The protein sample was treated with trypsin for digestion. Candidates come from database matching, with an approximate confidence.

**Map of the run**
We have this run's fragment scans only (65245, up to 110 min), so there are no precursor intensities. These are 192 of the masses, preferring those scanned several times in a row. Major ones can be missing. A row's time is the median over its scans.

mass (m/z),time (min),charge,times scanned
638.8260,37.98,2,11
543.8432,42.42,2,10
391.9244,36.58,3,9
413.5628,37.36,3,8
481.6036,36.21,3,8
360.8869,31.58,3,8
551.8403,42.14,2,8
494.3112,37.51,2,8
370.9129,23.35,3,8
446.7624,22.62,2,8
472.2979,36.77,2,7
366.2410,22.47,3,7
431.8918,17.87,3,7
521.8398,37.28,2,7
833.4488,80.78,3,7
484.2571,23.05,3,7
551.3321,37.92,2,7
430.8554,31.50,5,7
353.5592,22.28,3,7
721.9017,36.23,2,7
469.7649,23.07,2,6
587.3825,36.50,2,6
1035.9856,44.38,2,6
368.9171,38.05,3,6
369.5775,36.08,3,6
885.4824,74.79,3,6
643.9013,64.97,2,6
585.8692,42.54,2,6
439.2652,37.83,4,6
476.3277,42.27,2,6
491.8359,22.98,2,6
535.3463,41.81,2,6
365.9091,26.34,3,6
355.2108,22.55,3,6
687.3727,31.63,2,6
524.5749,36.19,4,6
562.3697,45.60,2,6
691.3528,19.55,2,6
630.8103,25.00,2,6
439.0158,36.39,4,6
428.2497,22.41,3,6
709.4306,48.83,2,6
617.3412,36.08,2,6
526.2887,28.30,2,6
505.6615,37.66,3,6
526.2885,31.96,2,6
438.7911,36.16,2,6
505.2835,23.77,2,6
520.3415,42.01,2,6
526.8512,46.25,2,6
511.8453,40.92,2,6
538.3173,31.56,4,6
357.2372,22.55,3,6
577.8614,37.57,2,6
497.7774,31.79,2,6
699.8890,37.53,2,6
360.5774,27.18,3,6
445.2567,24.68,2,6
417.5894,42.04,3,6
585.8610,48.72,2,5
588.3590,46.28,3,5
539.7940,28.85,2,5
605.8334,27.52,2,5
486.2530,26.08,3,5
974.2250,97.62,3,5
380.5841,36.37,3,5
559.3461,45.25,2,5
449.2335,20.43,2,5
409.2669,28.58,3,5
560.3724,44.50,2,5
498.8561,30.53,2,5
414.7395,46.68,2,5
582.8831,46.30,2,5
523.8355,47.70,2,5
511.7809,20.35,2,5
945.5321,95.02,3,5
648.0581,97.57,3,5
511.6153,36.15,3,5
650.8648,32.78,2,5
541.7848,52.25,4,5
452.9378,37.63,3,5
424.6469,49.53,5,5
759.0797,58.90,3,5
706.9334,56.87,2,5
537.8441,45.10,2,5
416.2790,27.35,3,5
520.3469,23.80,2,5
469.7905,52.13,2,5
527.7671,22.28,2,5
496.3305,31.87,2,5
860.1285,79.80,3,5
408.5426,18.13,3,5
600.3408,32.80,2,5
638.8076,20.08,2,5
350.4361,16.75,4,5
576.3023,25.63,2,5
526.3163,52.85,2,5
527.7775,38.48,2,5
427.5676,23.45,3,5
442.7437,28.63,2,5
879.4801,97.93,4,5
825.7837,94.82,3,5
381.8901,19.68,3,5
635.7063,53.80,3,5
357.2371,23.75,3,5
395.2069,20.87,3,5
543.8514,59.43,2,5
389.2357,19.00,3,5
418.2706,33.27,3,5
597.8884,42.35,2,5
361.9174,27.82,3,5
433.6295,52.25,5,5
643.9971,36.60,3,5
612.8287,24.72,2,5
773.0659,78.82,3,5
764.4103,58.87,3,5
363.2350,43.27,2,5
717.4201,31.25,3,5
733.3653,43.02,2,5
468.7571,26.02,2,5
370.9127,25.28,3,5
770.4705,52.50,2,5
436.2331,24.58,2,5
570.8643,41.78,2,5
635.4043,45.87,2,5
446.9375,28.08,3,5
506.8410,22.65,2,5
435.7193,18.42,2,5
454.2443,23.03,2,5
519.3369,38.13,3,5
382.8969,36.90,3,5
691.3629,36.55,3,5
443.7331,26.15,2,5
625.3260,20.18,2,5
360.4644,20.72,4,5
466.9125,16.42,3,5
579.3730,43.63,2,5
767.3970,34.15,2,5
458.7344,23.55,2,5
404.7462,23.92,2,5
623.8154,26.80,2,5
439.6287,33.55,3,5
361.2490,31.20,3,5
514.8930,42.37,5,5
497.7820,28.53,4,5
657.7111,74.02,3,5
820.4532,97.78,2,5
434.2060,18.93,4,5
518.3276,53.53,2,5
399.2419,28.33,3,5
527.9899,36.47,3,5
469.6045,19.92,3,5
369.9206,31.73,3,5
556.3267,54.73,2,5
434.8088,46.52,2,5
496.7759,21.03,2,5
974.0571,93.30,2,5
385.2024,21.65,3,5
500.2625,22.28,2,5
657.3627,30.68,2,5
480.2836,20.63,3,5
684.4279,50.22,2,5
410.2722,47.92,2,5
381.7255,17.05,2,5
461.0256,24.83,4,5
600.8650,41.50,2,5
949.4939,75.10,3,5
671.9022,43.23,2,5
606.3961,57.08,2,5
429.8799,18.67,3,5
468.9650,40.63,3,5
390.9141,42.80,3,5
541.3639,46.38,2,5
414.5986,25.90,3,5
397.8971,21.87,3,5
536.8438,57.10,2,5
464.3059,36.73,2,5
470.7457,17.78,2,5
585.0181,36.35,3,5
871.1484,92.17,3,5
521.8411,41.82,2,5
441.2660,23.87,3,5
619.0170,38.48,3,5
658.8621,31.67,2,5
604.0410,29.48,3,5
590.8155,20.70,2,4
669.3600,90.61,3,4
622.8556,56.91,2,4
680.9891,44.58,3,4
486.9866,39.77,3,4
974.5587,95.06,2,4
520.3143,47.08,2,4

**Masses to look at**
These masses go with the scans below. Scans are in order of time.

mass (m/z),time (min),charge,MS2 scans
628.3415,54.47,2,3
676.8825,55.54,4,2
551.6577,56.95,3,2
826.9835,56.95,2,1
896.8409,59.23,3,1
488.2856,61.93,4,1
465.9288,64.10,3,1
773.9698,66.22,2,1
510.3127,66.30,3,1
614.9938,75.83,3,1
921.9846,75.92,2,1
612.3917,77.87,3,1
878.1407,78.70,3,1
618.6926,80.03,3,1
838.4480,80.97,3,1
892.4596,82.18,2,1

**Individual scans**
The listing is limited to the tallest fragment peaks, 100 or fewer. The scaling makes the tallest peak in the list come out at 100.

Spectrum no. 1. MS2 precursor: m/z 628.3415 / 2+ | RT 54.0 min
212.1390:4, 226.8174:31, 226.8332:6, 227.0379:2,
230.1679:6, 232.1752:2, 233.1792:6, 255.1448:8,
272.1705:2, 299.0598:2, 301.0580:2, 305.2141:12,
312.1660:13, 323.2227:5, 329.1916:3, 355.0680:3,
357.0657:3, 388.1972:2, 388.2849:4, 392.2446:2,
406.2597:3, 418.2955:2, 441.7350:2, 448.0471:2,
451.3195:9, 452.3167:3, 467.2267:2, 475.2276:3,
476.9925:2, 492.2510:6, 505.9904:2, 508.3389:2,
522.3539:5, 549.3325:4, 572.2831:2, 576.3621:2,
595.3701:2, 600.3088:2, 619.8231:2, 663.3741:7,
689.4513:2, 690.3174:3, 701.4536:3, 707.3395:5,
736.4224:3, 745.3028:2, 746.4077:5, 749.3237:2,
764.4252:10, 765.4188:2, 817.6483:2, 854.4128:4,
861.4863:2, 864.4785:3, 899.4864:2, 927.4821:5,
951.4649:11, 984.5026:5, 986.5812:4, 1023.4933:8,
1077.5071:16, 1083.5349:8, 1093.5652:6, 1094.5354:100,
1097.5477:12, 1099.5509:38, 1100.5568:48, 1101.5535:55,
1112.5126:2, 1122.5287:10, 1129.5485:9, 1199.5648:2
ID: [TMTpro]-PFNTYGPR
How sure: 90%
Also possible: nothing close
Marked peaks: 255.1448 [y2-NH3+]; 272.1705 [y2+]; 305.2141 [cleaved tag]; 312.1660 [y3-NH3+]; 329.1916 [y3+]; 475.2276 [y4-NH3+]; 492.2510 [y4+]; 549.3325 [b2+]; 619.8231 [parent-NH3++]; 663.3741 [b3+]; 690.3174 [y6-NH3+]; 707.3395 [y6+]; 736.4224 [a4+]; 746.4077 [b4-H2O+]; 764.4252 [b4+]; 854.4128 [y7+]; 899.4864 [a5+]; 927.4821 [b5+]; 984.5026 [b6+]

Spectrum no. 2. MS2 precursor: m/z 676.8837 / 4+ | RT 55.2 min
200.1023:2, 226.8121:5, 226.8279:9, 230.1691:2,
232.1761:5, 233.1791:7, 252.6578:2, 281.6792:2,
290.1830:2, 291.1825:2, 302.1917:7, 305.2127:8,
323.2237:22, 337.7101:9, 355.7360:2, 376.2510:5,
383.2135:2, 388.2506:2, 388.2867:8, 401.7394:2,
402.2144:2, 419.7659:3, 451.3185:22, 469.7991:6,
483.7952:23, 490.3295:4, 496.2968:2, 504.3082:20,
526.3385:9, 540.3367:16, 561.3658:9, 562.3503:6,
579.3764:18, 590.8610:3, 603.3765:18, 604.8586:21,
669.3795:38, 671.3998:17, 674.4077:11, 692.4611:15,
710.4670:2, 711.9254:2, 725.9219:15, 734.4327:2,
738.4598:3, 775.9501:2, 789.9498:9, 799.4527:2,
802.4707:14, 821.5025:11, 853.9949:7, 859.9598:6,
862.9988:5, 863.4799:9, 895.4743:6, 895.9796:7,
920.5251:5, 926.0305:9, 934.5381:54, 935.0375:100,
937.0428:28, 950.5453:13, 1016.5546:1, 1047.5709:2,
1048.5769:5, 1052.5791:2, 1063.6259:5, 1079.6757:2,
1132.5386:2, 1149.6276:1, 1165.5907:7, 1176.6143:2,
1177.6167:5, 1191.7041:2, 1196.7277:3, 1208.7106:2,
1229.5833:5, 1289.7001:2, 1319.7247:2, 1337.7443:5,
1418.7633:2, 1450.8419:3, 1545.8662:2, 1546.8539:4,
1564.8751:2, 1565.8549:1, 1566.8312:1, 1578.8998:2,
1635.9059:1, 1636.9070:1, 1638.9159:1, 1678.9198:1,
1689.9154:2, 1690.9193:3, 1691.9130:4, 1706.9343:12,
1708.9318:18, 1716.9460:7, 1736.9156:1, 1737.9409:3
ID: [TMTpro]-AQVAQIAGK[TMTpro]PSSEVSM[Oxidation]IHAR
How sure: 90%
Also possible: nothing close
Marked peaks: 305.2127 [cleaved tag]; 376.2510 [b1+]; 383.2135 [y3+]; 496.2968 [y4+]; 504.3082 [b2+]; 603.3765 [b3+]; 674.4077 [b4+]; 738.4598 [b9++]; 802.4707 [b5+]; 821.5025 [b11-H2O++]; 859.9598 [y13++]; 863.4799 [y14-CH4SO++]; 895.4743 [y14++]; 895.9796 [y14++ iso1]; 1132.5386 [y10+]; 1165.5907 [y11-CH4SO+]; 1229.5833 [y11+]

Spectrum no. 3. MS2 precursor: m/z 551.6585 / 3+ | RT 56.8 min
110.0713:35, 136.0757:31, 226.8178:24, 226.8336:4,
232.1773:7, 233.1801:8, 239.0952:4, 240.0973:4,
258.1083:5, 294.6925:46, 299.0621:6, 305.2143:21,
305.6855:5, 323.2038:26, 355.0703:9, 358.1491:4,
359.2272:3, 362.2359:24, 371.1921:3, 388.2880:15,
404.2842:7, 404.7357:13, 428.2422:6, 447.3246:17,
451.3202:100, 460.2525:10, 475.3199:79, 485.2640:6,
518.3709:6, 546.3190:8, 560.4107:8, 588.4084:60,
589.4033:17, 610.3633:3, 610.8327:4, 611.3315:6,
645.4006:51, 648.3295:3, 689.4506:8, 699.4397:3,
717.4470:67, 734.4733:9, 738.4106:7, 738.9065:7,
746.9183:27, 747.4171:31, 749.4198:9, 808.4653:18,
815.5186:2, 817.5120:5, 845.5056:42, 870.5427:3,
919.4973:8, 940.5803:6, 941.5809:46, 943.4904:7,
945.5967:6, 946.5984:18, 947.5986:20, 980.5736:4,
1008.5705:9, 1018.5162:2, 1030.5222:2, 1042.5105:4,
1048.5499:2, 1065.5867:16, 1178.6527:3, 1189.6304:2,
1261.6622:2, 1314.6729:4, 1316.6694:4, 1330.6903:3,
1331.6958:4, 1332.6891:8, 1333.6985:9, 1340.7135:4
ID: [TMTpro]-GILEQYGHK[TMTpro]
How sure: 99%
Also possible: nothing close
Marked peaks: 110.0713 [imm. H]; 136.0757 [imm. Y]; 240.0973 [int. EQ-H2O]; 258.1083 [int. EQ]; 294.6925 [y2++]; 305.2143 [cleaved tag]; 323.2038 [y3++]; 358.1491 [int. YGH]; 362.2359 [b1+]; 371.1921 [int. LEQ]; 404.7357 [y4++]; 447.3246 [a2+]; 451.3202 [y1+]; 460.2525 [y5-NH3++]; 475.3199 [b2+]; 560.4107 [a3+]; 588.4084 [b3+]; 645.4006 [y3+]; 689.4506 [a4+]; 699.4397 [b4-H2O+]; 717.4470 [b4+]; 808.4653 [y4+]; 817.5120 [a5+]; 845.5056 [b5+]; 919.4973 [y5-NH3+]; 980.5736 [a6+]; 1008.5705 [b6+]; 1065.5867 [b7+]; 1178.6527 [y7+]

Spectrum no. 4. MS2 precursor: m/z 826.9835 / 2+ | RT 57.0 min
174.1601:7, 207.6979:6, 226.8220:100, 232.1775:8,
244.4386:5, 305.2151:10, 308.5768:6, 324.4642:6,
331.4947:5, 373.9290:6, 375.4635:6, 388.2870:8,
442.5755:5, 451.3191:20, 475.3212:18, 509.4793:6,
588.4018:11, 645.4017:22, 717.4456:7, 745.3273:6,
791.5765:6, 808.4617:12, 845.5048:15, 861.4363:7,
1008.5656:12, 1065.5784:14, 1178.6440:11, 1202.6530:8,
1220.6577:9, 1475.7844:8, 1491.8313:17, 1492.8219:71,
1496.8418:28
Same neutral mass as scan 3, in a different charge state and at about the same time. The peaks in common include that scan's b4+, b5+, b6+, b7+, y1+, y3+, y4+ and y7+.
ID: [TMTpro]-GILEQYGHK[TMTpro]
How sure: 99%
Also possible: nothing close
Marked peaks: 305.2151 [cleaved tag]; 451.3191 [y1+]; 475.3212 [b2+]; 588.4018 [b3+]; 645.4017 [y3+]; 717.4456 [b4+]; 808.4617 [y4+]; 845.5048 [b5+]; 1008.5656 [b6+]; 1065.5784 [b7+]; 1178.6440 [y7+]; 1202.6530 [b8+]

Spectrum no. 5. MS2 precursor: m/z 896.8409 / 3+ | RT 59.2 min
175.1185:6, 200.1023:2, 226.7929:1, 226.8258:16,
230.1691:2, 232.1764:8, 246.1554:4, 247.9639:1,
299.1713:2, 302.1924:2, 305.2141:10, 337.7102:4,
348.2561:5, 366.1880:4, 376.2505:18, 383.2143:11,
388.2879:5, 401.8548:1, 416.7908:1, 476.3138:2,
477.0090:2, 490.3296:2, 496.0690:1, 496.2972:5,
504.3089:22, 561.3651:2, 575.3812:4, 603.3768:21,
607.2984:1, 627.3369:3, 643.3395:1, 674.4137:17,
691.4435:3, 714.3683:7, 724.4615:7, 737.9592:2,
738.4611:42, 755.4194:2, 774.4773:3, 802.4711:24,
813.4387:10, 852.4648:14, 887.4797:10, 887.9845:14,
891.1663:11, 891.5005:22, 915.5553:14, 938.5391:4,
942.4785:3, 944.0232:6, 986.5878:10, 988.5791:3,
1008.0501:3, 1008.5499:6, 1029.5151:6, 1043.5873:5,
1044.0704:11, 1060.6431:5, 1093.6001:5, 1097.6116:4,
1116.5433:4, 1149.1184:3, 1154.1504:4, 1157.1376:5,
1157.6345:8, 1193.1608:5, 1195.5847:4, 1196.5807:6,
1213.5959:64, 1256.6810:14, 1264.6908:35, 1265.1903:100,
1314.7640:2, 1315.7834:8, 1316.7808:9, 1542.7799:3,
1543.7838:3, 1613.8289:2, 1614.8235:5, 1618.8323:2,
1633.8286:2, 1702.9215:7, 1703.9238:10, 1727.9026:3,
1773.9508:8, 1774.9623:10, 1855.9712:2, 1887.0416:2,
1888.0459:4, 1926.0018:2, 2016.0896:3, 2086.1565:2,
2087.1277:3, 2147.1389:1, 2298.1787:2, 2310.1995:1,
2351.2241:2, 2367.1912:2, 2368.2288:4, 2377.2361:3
Relative to scan 2, the neutral mass is about 16.00 Da lighter. Shared peaks include scan 2's b1+, b2+, b3+, b4+, b5+, b9++, y3+ and y4+. Moved by the same mass, divided by the ion's charge: that scan's y10+ to 1116.5433, y11+ to 1213.5959, y14++ to 887.4797.
ID: [TMTpro]-AQVAQIAGK[TMTpro]PSSEVSMIHAR
How sure: 99%
Also possible: nothing close
Marked peaks: 175.1185 [y1+]; 200.1023 [int. AQ]; 246.1554 [y2+]; 299.1713 [int. QVA]; 305.2141 [cleaved tag]; 348.2561 [a1+]; 366.1880 [y3-NH3+]; 376.2505 [b1+]; 383.2143 [y3+]; 476.3138 [a2+]; 490.3296 [int. GK[TMTpro]]; 496.2972 [y4+]; 504.3089 [b2+]; 561.3651 [int. AGK[TMTpro]]; 575.3812 [a3+]; 603.3768 [b3+]; 607.2984 [y11++]; 627.3369 [y5+]; 674.4137 [b4+]; 714.3683 [y6+]; 738.4611 [b9++]; 774.4773 [a5+]; 802.4711 [b5+]; 813.4387 [y7+]; 887.4797 [y14++]; 887.9845 [y14++ iso1]; 891.1663 [parent-NH3+++]; 891.5005 [parent-NH3+++ iso1]; 915.5553 [b6+]; 938.5391 [b13++]; 942.4785 [y8+]; 944.0232 [y15++]; 986.5878 [b7+]; 1008.0501 [y16++]; 1008.5499 [y16++ iso1]; 1029.5151 [y9+]; 1116.5433 [y10+]; 1157.1376 [y19++]; 1157.6345 [y19++ iso1]; 1195.5847 [y11-H2O+]; 1213.5959 [y11+]; 1702.9215 [y13+]; 1703.9238 [y13+ iso1]; 1773.9508 [y14+]; 1774.9623 [y14+ iso1]; 1887.0416 [y15+]; 1888.0459 [y15+ iso1]

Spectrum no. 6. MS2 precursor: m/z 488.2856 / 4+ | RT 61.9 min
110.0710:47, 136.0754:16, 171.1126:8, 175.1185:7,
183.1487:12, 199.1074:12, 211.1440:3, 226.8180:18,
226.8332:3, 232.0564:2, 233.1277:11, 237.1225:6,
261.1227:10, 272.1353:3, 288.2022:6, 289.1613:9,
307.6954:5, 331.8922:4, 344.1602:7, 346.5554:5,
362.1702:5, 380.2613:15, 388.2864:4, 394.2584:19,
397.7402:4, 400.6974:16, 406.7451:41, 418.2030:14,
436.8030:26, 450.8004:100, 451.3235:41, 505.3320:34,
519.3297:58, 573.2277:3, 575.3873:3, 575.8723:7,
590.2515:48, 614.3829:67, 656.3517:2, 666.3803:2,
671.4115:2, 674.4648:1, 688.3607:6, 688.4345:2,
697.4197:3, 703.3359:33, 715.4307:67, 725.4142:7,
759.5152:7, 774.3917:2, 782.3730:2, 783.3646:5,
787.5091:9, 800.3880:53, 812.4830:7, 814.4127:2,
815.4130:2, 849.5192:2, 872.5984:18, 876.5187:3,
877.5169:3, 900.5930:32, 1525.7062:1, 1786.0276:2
ID: [TMTpro]-RAVGVLHLPLGDENR
How sure: 99%
Also possible: nothing close
Marked peaks: 110.0710 [imm. H]; 171.1126 [int. AV]; 175.1185 [y1+]; 183.1487 [int. LP-CO]; 211.1440 [int. LP]; 272.1353 [y2-NH3+]; 289.1613 [y2+]; 346.5554 [b7+++]; 394.2584 [b5++]; 400.6974 [y7++]; 418.2030 [y3+]; 450.8004 [b6++]; 519.3297 [b7++]; 573.2277 [y5-NH3+]; 575.8723 [b8++]; 590.2515 [y5+]; 671.4115 [b4-NH3+]; 688.4345 [b4+]; 703.3359 [y6+]; 759.5152 [a5+]; 782.3730 [y7-H2O+]; 783.3646 [y7-NH3+]; 787.5091 [b5+]; 800.3880 [y7+]; 872.5984 [a6+]; 900.5930 [b6+]

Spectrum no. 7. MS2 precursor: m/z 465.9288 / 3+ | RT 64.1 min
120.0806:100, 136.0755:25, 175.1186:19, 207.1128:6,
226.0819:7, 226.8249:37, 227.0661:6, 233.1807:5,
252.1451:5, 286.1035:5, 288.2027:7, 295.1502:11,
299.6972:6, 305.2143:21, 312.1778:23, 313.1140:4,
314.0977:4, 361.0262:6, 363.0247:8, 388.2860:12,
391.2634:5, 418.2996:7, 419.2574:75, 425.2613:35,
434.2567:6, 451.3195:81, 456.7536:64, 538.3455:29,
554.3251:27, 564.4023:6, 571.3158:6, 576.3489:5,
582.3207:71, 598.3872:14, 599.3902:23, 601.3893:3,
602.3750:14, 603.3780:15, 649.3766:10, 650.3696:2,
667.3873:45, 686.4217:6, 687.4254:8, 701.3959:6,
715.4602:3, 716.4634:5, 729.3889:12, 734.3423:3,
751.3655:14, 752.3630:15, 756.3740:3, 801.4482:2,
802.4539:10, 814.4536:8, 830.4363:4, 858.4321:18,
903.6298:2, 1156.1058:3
ID: [TMTpro]-NYFEIIHR
How sure: 99%
Also possible: nothing close
Marked peaks: 120.0806 [imm. F]; 136.0755 [imm. Y]; 175.1186 [y1+]; 295.1502 [y2-NH3+]; 305.2143 [cleaved tag]; 312.1778 [y2+]; 391.2634 [a1+]; 419.2574 [b1+]; 425.2613 [y3+]; 538.3455 [y4+]; 554.3251 [a2+]; 582.3207 [b2+]; 649.3766 [y5-H2O+]; 667.3873 [y5+]; 701.3959 [a3+]; 729.3889 [b3+]; 814.4536 [y6+]; 830.4363 [a4+]; 858.4321 [b4+]

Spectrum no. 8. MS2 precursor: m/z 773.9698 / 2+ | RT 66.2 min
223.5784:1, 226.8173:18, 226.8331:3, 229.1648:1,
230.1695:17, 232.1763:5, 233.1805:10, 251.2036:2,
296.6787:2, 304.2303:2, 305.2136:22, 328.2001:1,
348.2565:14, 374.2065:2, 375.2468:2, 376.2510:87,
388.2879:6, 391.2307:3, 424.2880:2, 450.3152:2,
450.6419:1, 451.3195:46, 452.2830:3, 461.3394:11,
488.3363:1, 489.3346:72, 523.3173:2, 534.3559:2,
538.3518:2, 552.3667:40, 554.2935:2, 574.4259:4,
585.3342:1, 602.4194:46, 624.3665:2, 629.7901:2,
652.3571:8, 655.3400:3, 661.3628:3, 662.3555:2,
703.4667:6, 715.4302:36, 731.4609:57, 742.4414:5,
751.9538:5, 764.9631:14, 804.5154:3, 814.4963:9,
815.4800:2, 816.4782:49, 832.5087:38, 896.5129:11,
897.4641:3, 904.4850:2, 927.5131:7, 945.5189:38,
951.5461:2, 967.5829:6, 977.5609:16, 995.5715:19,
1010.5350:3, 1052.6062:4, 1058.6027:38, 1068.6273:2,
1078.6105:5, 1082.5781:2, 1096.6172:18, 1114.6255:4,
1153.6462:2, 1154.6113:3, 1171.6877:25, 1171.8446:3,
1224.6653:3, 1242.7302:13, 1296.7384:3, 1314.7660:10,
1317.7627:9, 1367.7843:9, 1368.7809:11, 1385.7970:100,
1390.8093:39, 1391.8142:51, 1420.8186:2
ID: [TMTpro]-AILETYTK[TMTpro]
How sure: 99%
Also possible: nothing close
Marked peaks: 305.2136 [cleaved tag]; 348.2565 [a1+]; 376.2510 [b1+]; 451.3195 [y1+]; 461.3394 [a2+]; 489.3346 [b2+]; 534.3559 [y2-H2O+]; 552.3667 [y2+]; 574.4259 [a3+]; 602.4194 [b3+]; 703.4667 [a4+]; 715.4302 [y3+]; 731.4609 [b4+]; 764.9631 [parent-H2O++]; 804.5154 [a5+]; 814.4963 [b5-H2O+]; 816.4782 [y4+]; 832.5087 [b5+]; 927.5131 [y5-H2O+]; 945.5189 [y5+]; 967.5829 [a6+]; 977.5609 [b6-H2O+]; 995.5715 [b6+]; 1058.6027 [y6+]; 1068.6273 [a7+]; 1078.6105 [b7-H2O+]; 1096.6172 [b7+]; 1171.6877 [y7+]

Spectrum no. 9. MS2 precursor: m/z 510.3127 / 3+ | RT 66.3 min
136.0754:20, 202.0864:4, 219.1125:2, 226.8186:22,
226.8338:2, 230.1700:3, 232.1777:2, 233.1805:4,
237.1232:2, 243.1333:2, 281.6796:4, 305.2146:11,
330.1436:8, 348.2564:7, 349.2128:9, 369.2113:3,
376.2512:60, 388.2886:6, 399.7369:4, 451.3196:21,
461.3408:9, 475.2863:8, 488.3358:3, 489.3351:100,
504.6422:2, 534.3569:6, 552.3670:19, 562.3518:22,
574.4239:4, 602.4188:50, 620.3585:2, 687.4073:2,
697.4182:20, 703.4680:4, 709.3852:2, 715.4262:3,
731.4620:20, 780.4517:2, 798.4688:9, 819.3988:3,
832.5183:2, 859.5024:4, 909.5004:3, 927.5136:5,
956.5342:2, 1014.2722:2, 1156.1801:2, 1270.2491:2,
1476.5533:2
ID: no reliable match

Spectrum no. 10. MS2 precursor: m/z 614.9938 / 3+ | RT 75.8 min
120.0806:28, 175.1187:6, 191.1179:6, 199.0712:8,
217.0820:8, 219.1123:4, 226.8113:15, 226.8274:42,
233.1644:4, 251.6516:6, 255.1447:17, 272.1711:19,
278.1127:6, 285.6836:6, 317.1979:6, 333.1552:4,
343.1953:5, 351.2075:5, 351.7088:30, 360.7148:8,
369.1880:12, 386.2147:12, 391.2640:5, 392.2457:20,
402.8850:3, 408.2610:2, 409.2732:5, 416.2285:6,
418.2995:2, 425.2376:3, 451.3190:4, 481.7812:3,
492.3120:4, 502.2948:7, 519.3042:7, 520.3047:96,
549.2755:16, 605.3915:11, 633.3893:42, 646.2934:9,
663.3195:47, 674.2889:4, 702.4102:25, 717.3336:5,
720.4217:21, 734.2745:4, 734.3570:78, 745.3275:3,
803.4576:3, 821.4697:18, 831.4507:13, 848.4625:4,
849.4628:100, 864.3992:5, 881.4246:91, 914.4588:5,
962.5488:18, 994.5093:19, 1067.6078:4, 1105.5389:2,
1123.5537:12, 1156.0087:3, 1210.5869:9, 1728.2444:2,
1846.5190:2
ID: [TMTpro]-SQISEIFANYNPR
How sure: 99%
Also possible: nothing close
Marked peaks: 120.0806 [imm. F]; 175.1187 [y1+]; 191.1179 [int. FA-CO]; 199.0712 [int. SE-H2O]; 217.0820 [int. SE]; 219.1123 [int. FA]; 255.1447 [y2-NH3+]; 272.1711 [y2+]; 278.1127 [int. NY]; 333.1552 [int. FAN]; 369.1880 [y3-NH3+]; 386.2147 [y3+]; 392.2457 [b1+]; 492.3120 [a2+]; 502.2948 [b2-H2O+]; 520.3047 [b2+]; 549.2755 [y4+]; 605.3915 [a3+]; 633.3893 [b3+]; 646.2934 [y5-NH3+]; 663.3195 [y5+]; 702.4102 [b4-H2O+]; 717.3336 [y6-NH3+]; 720.4217 [b4+]; 734.3570 [y6+]; 821.4697 [a5+]; 831.4507 [b5-H2O+]; 849.4628 [b5+]; 864.3992 [y7-NH3+]; 881.4246 [y7+]; 962.5488 [b6+]; 994.5093 [y8+]; 1105.5389 [y9-H2O+]; 1123.5537 [y9+]; 1210.5869 [y10+]

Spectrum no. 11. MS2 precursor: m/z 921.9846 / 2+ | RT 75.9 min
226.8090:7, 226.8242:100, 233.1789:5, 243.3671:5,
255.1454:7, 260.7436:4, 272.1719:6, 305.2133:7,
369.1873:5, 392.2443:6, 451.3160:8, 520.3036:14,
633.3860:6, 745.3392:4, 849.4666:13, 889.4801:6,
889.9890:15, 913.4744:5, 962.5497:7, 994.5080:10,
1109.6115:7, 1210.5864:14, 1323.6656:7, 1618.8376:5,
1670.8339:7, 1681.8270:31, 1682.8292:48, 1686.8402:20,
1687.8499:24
Same neutral mass as scan 10, in a different charge state and at about the same time. Shared peaks include that scan's b1+, b2+, b3+, b5+, b6+, y2+, y8+ and y10+.
ID: [TMTpro]-SQISEIFANYNPR
How sure: 99%
Also possible: nothing close
Marked peaks: 255.1454 [y2-NH3+]; 272.1719 [y2+]; 305.2133 [cleaved tag]; 369.1873 [y3-NH3+]; 392.2443 [b1+]; 520.3036 [b2+]; 633.3860 [b3+]; 849.4666 [b5+]; 913.4744 [parent-NH3++]; 962.5497 [b6+]; 994.5080 [y8+]; 1109.6115 [b7+]; 1210.5864 [y10+]; 1323.6656 [y11+]

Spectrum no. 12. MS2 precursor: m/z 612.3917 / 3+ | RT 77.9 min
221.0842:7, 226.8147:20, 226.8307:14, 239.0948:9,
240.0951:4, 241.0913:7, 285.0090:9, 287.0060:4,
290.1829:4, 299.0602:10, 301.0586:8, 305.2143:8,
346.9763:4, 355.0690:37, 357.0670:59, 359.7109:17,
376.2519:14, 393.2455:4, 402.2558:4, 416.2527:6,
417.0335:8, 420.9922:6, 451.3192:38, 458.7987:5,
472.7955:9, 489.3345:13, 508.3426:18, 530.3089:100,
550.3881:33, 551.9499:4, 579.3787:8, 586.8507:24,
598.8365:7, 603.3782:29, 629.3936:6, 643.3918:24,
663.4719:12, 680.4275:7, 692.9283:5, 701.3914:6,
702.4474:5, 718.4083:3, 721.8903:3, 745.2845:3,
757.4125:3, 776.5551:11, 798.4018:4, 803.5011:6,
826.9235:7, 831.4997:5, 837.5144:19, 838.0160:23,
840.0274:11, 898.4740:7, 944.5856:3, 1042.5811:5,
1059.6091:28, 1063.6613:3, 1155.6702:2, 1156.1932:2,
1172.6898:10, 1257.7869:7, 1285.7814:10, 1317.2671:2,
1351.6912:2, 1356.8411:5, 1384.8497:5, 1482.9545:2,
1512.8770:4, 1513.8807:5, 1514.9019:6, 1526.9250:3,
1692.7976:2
ID: [TMTpro]-RQEIIDILVK[TMTpro]
How sure: 99%
Also possible: nothing close
Marked peaks: 305.2143 [cleaved tag]; 359.7109 [b3++]; 416.2527 [b4++]; 451.3192 [y1+]; 472.7955 [b5++]; 530.3089 [b6++]; 550.3881 [y2+]; 586.8507 [b7++]; 643.3918 [b8++]; 663.4719 [y3+]; 692.9283 [b9++]; 701.3914 [b3-NH3+]; 776.5551 [y4+]; 803.5011 [a4+]; 831.4997 [b4+]; 944.5856 [b5+]; 1042.5811 [b6-NH3+]; 1059.6091 [b6+]; 1155.6702 [b7-NH3+]; 1172.6898 [b7+]; 1257.7869 [a8+]; 1285.7814 [b8+]; 1356.8411 [y9-H2O+]; 1384.8497 [b9+]

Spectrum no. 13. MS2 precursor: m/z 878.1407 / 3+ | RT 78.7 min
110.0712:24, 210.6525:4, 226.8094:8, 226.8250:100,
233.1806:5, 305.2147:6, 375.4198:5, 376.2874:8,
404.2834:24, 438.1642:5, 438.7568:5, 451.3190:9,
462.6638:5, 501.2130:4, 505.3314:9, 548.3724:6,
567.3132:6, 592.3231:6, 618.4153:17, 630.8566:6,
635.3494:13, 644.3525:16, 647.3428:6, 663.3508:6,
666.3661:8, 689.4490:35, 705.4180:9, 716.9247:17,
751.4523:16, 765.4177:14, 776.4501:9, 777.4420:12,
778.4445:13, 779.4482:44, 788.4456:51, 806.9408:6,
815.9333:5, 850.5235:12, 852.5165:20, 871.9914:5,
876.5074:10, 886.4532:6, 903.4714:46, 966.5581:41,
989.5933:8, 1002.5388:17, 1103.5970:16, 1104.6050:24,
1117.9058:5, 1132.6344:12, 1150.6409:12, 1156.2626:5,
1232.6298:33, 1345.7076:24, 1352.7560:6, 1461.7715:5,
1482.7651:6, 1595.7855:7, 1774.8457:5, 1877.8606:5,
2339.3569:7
ID: [TMTpro]-VTLAYNPSHLETVN[Deamidated]AVALGMAR
How sure: 99%
Also possible: nothing close
Marked peaks: 110.0712 [imm. H]; 305.2147 [cleaved tag]; 376.2874 [a1+]; 404.2834 [b1+]; 505.3314 [b2+]; 618.4153 [b3+]; 635.3494 [b9-H2O++]; 644.3525 [b9++]; 689.4490 [b4+]; 765.4177 [b11++]; 788.4456 [y8+]; 806.9408 [b12-H2O++]; 815.9333 [b12++]; 852.5165 [b5+]; 886.4532 [y9-NH3+]; 903.4714 [y9+]; 966.5581 [b6+]; 1002.5388 [y10+]; 1103.5970 [y11+]; 1132.6344 [b8-H2O+]; 1150.6409 [b8+]; 1232.6298 [y12+]; 1345.7076 [y13+]; 1482.7651 [y14+]

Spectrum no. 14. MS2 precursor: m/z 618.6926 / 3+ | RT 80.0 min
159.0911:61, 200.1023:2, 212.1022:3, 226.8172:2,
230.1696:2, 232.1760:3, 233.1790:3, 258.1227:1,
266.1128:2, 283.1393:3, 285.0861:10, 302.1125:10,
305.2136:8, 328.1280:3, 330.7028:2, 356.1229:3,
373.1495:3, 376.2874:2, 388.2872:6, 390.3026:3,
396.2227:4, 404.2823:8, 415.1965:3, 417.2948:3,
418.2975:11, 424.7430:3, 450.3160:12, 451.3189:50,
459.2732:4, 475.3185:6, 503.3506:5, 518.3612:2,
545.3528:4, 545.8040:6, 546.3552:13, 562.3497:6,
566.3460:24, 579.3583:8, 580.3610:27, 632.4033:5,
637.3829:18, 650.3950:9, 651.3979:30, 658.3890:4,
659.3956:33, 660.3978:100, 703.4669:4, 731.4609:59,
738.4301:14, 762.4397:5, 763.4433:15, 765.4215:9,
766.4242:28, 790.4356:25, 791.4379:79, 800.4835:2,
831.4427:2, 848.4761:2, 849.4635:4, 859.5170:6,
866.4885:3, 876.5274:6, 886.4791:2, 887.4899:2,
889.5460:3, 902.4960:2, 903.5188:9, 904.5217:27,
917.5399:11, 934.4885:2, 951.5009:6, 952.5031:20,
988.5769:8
ID: [TMTpro]-VVDIWAQTADK[TMTpro]
How sure: 99%
Also possible: nothing close
Marked peaks: 159.0911 [imm. W]; 305.2136 [cleaved tag]; 376.2874 [a1+]; 404.2823 [b1+]; 415.1965 [int. DIW]; 424.7430 [y5-H2O++]; 451.3189 [y1+]; 503.3506 [b2+]; 566.3460 [y2+]; 637.3829 [y3+]; 703.4669 [a4+]; 731.4609 [b4+]; 738.4301 [y4+]; 848.4761 [y5-H2O+]; 849.4635 [y5-NH3+]; 866.4885 [y5+]; 889.5460 [a5+]; 917.5399 [b5+]; 988.5769 [b6+]
Looks chimeric with: [TMTpro]-IGANMIWDAEK[TMTpro] (3+, m/z 619.35): 475.3185 [b2+]; 546.3552 [b3+]; 580.3610 [y2+]; 651.3979 [y3+]; 660.3978 [b4+]; 766.4242 [y4+]; 791.4379 [b5+]; 904.5217 [b6+]; 952.5031 [y5+]

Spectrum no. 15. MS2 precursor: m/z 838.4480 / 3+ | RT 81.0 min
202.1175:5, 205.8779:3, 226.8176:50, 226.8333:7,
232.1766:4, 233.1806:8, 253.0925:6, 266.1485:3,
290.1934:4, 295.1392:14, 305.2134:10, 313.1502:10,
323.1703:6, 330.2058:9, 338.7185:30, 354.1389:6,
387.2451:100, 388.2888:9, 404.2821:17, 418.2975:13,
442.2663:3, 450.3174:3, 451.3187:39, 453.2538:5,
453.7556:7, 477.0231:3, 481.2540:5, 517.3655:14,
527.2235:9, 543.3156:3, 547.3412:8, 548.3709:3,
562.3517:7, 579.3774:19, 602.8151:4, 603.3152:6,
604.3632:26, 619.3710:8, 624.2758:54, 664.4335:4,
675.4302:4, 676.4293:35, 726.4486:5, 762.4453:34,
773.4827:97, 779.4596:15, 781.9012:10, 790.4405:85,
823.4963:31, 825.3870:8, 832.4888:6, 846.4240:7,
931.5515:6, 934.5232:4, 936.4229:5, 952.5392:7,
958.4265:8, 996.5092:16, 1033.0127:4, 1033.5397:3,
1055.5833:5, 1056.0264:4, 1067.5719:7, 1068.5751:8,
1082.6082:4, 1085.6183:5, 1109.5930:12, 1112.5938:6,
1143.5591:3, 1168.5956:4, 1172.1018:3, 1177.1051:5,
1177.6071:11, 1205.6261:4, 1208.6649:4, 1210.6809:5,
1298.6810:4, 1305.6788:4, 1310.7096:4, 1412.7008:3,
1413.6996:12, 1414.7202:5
ID: [TMTpro]-VLFDC[Carbamidomethyl]GLVTHDEPFQK[TMTpro]
How sure: 99%
Also possible: nothing close
Marked peaks: 290.1934 [y2++]; 305.2134 [cleaved tag]; 354.1389 [int. THD]; 404.2821 [b1+]; 451.3187 [y1+]; 517.3655 [b2+]; 562.3517 [y2-NH3+]; 579.3774 [y2+]; 602.8151 [y7++]; 603.3152 [y7++ iso1]; 664.4335 [b3+]; 726.4486 [y3+]; 779.4596 [b4+]; 823.4963 [y4+]; 934.5232 [y5-H2O+]; 952.5392 [y5+]; 996.5092 [b6+]; 1067.5719 [y6+]; 1068.5751 [y6+ iso1]; 1109.5930 [b7+]; 1208.6649 [b8+]; 1305.6788 [y8+]

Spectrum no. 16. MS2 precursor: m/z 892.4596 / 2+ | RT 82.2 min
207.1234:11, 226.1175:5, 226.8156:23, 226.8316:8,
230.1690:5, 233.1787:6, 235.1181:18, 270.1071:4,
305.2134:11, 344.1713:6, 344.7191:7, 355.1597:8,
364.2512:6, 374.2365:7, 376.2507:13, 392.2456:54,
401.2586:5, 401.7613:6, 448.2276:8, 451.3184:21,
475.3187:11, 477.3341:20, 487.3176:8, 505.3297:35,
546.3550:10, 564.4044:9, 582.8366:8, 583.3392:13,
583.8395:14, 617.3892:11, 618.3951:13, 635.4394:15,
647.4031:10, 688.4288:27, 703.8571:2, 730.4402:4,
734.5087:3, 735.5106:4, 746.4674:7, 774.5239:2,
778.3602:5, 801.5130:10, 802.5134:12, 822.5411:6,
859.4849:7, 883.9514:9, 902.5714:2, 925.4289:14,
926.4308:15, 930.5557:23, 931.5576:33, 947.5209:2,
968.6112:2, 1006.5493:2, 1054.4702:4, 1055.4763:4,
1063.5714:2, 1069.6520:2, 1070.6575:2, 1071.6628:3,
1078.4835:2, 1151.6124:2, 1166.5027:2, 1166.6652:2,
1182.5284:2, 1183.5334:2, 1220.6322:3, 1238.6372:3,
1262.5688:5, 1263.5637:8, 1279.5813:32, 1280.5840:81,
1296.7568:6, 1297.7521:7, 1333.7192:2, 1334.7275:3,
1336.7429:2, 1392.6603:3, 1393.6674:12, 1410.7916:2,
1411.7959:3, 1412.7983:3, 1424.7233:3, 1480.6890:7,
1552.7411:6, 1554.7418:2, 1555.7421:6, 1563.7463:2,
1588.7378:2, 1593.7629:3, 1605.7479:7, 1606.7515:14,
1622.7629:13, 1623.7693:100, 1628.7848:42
ID: [TMTpro]-SIPQEFGSSWWR
How sure: 99%
Also possible: nothing close
Marked peaks: 305.2134 [cleaved tag]; 344.1713 [y2-NH3+]; 355.1597 [int. PQE]; 364.2512 [a1+]; 392.2456 [b1+]; 477.3341 [a2+]; 487.3176 [b2-H2O+]; 505.3297 [b2+]; 730.4402 [b4+]; 778.3602 [y6+]; 859.4849 [b5+]; 925.4289 [y7+]; 926.4308 [y7+ iso1]; 1006.5493 [b6+]; 1054.4702 [y8+]; 1055.4763 [y8+ iso1]; 1063.5714 [b7+]; 1182.5284 [y9+]; 1279.5813 [y10+]; 1392.6603 [y11+]
Looks chimeric with: [TMTpro]-AVAAAIEPHVNPETFSVALK[TMTpro] (3+, m/z 891.51): 451.3184 [y1+]; 475.3187 [b2+]; 546.3550 [b3+]; 564.4044 [y2+]; 617.3892 [b4+]; 635.4394 [y3+]; 688.4288 [b5+]; 734.5087 [y4+]; 801.5130 [b6+]; 930.5557 [b7+]; 968.6112 [y6+]; 1069.6520 [y7+]

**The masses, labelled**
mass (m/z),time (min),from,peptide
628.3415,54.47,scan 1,[TMTpro]-PFNTYGPR
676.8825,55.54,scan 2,[TMTpro]-AQVAQIAGK[TMTpro]PSSEVSM[Oxidation]IHAR
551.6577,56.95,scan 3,[TMTpro]-GILEQYGHK[TMTpro]
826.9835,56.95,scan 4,[TMTpro]-GILEQYGHK[TMTpro]
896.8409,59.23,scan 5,[TMTpro]-AQVAQIAGK[TMTpro]PSSEVSMIHAR
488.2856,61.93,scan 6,[TMTpro]-RAVGVLHLPLGDENR
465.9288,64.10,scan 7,[TMTpro]-NYFEIIHR
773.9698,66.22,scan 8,[TMTpro]-AILETYTK[TMTpro]
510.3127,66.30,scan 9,unknown
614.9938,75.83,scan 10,[TMTpro]-SQISEIFANYNPR
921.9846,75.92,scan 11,[TMTpro]-SQISEIFANYNPR
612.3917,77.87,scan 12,[TMTpro]-RQEIIDILVK[TMTpro]
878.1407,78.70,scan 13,[TMTpro]-VTLAYNPSHLETVN[Deamidated]AVALGMAR
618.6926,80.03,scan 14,[TMTpro]-VVDIWAQTADK[TMTpro]
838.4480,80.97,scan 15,[TMTpro]-VLFDC[Carbamidomethyl]GLVTHDEPFQK[TMTpro]
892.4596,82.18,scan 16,[TMTpro]-SIPQEFGSSWWR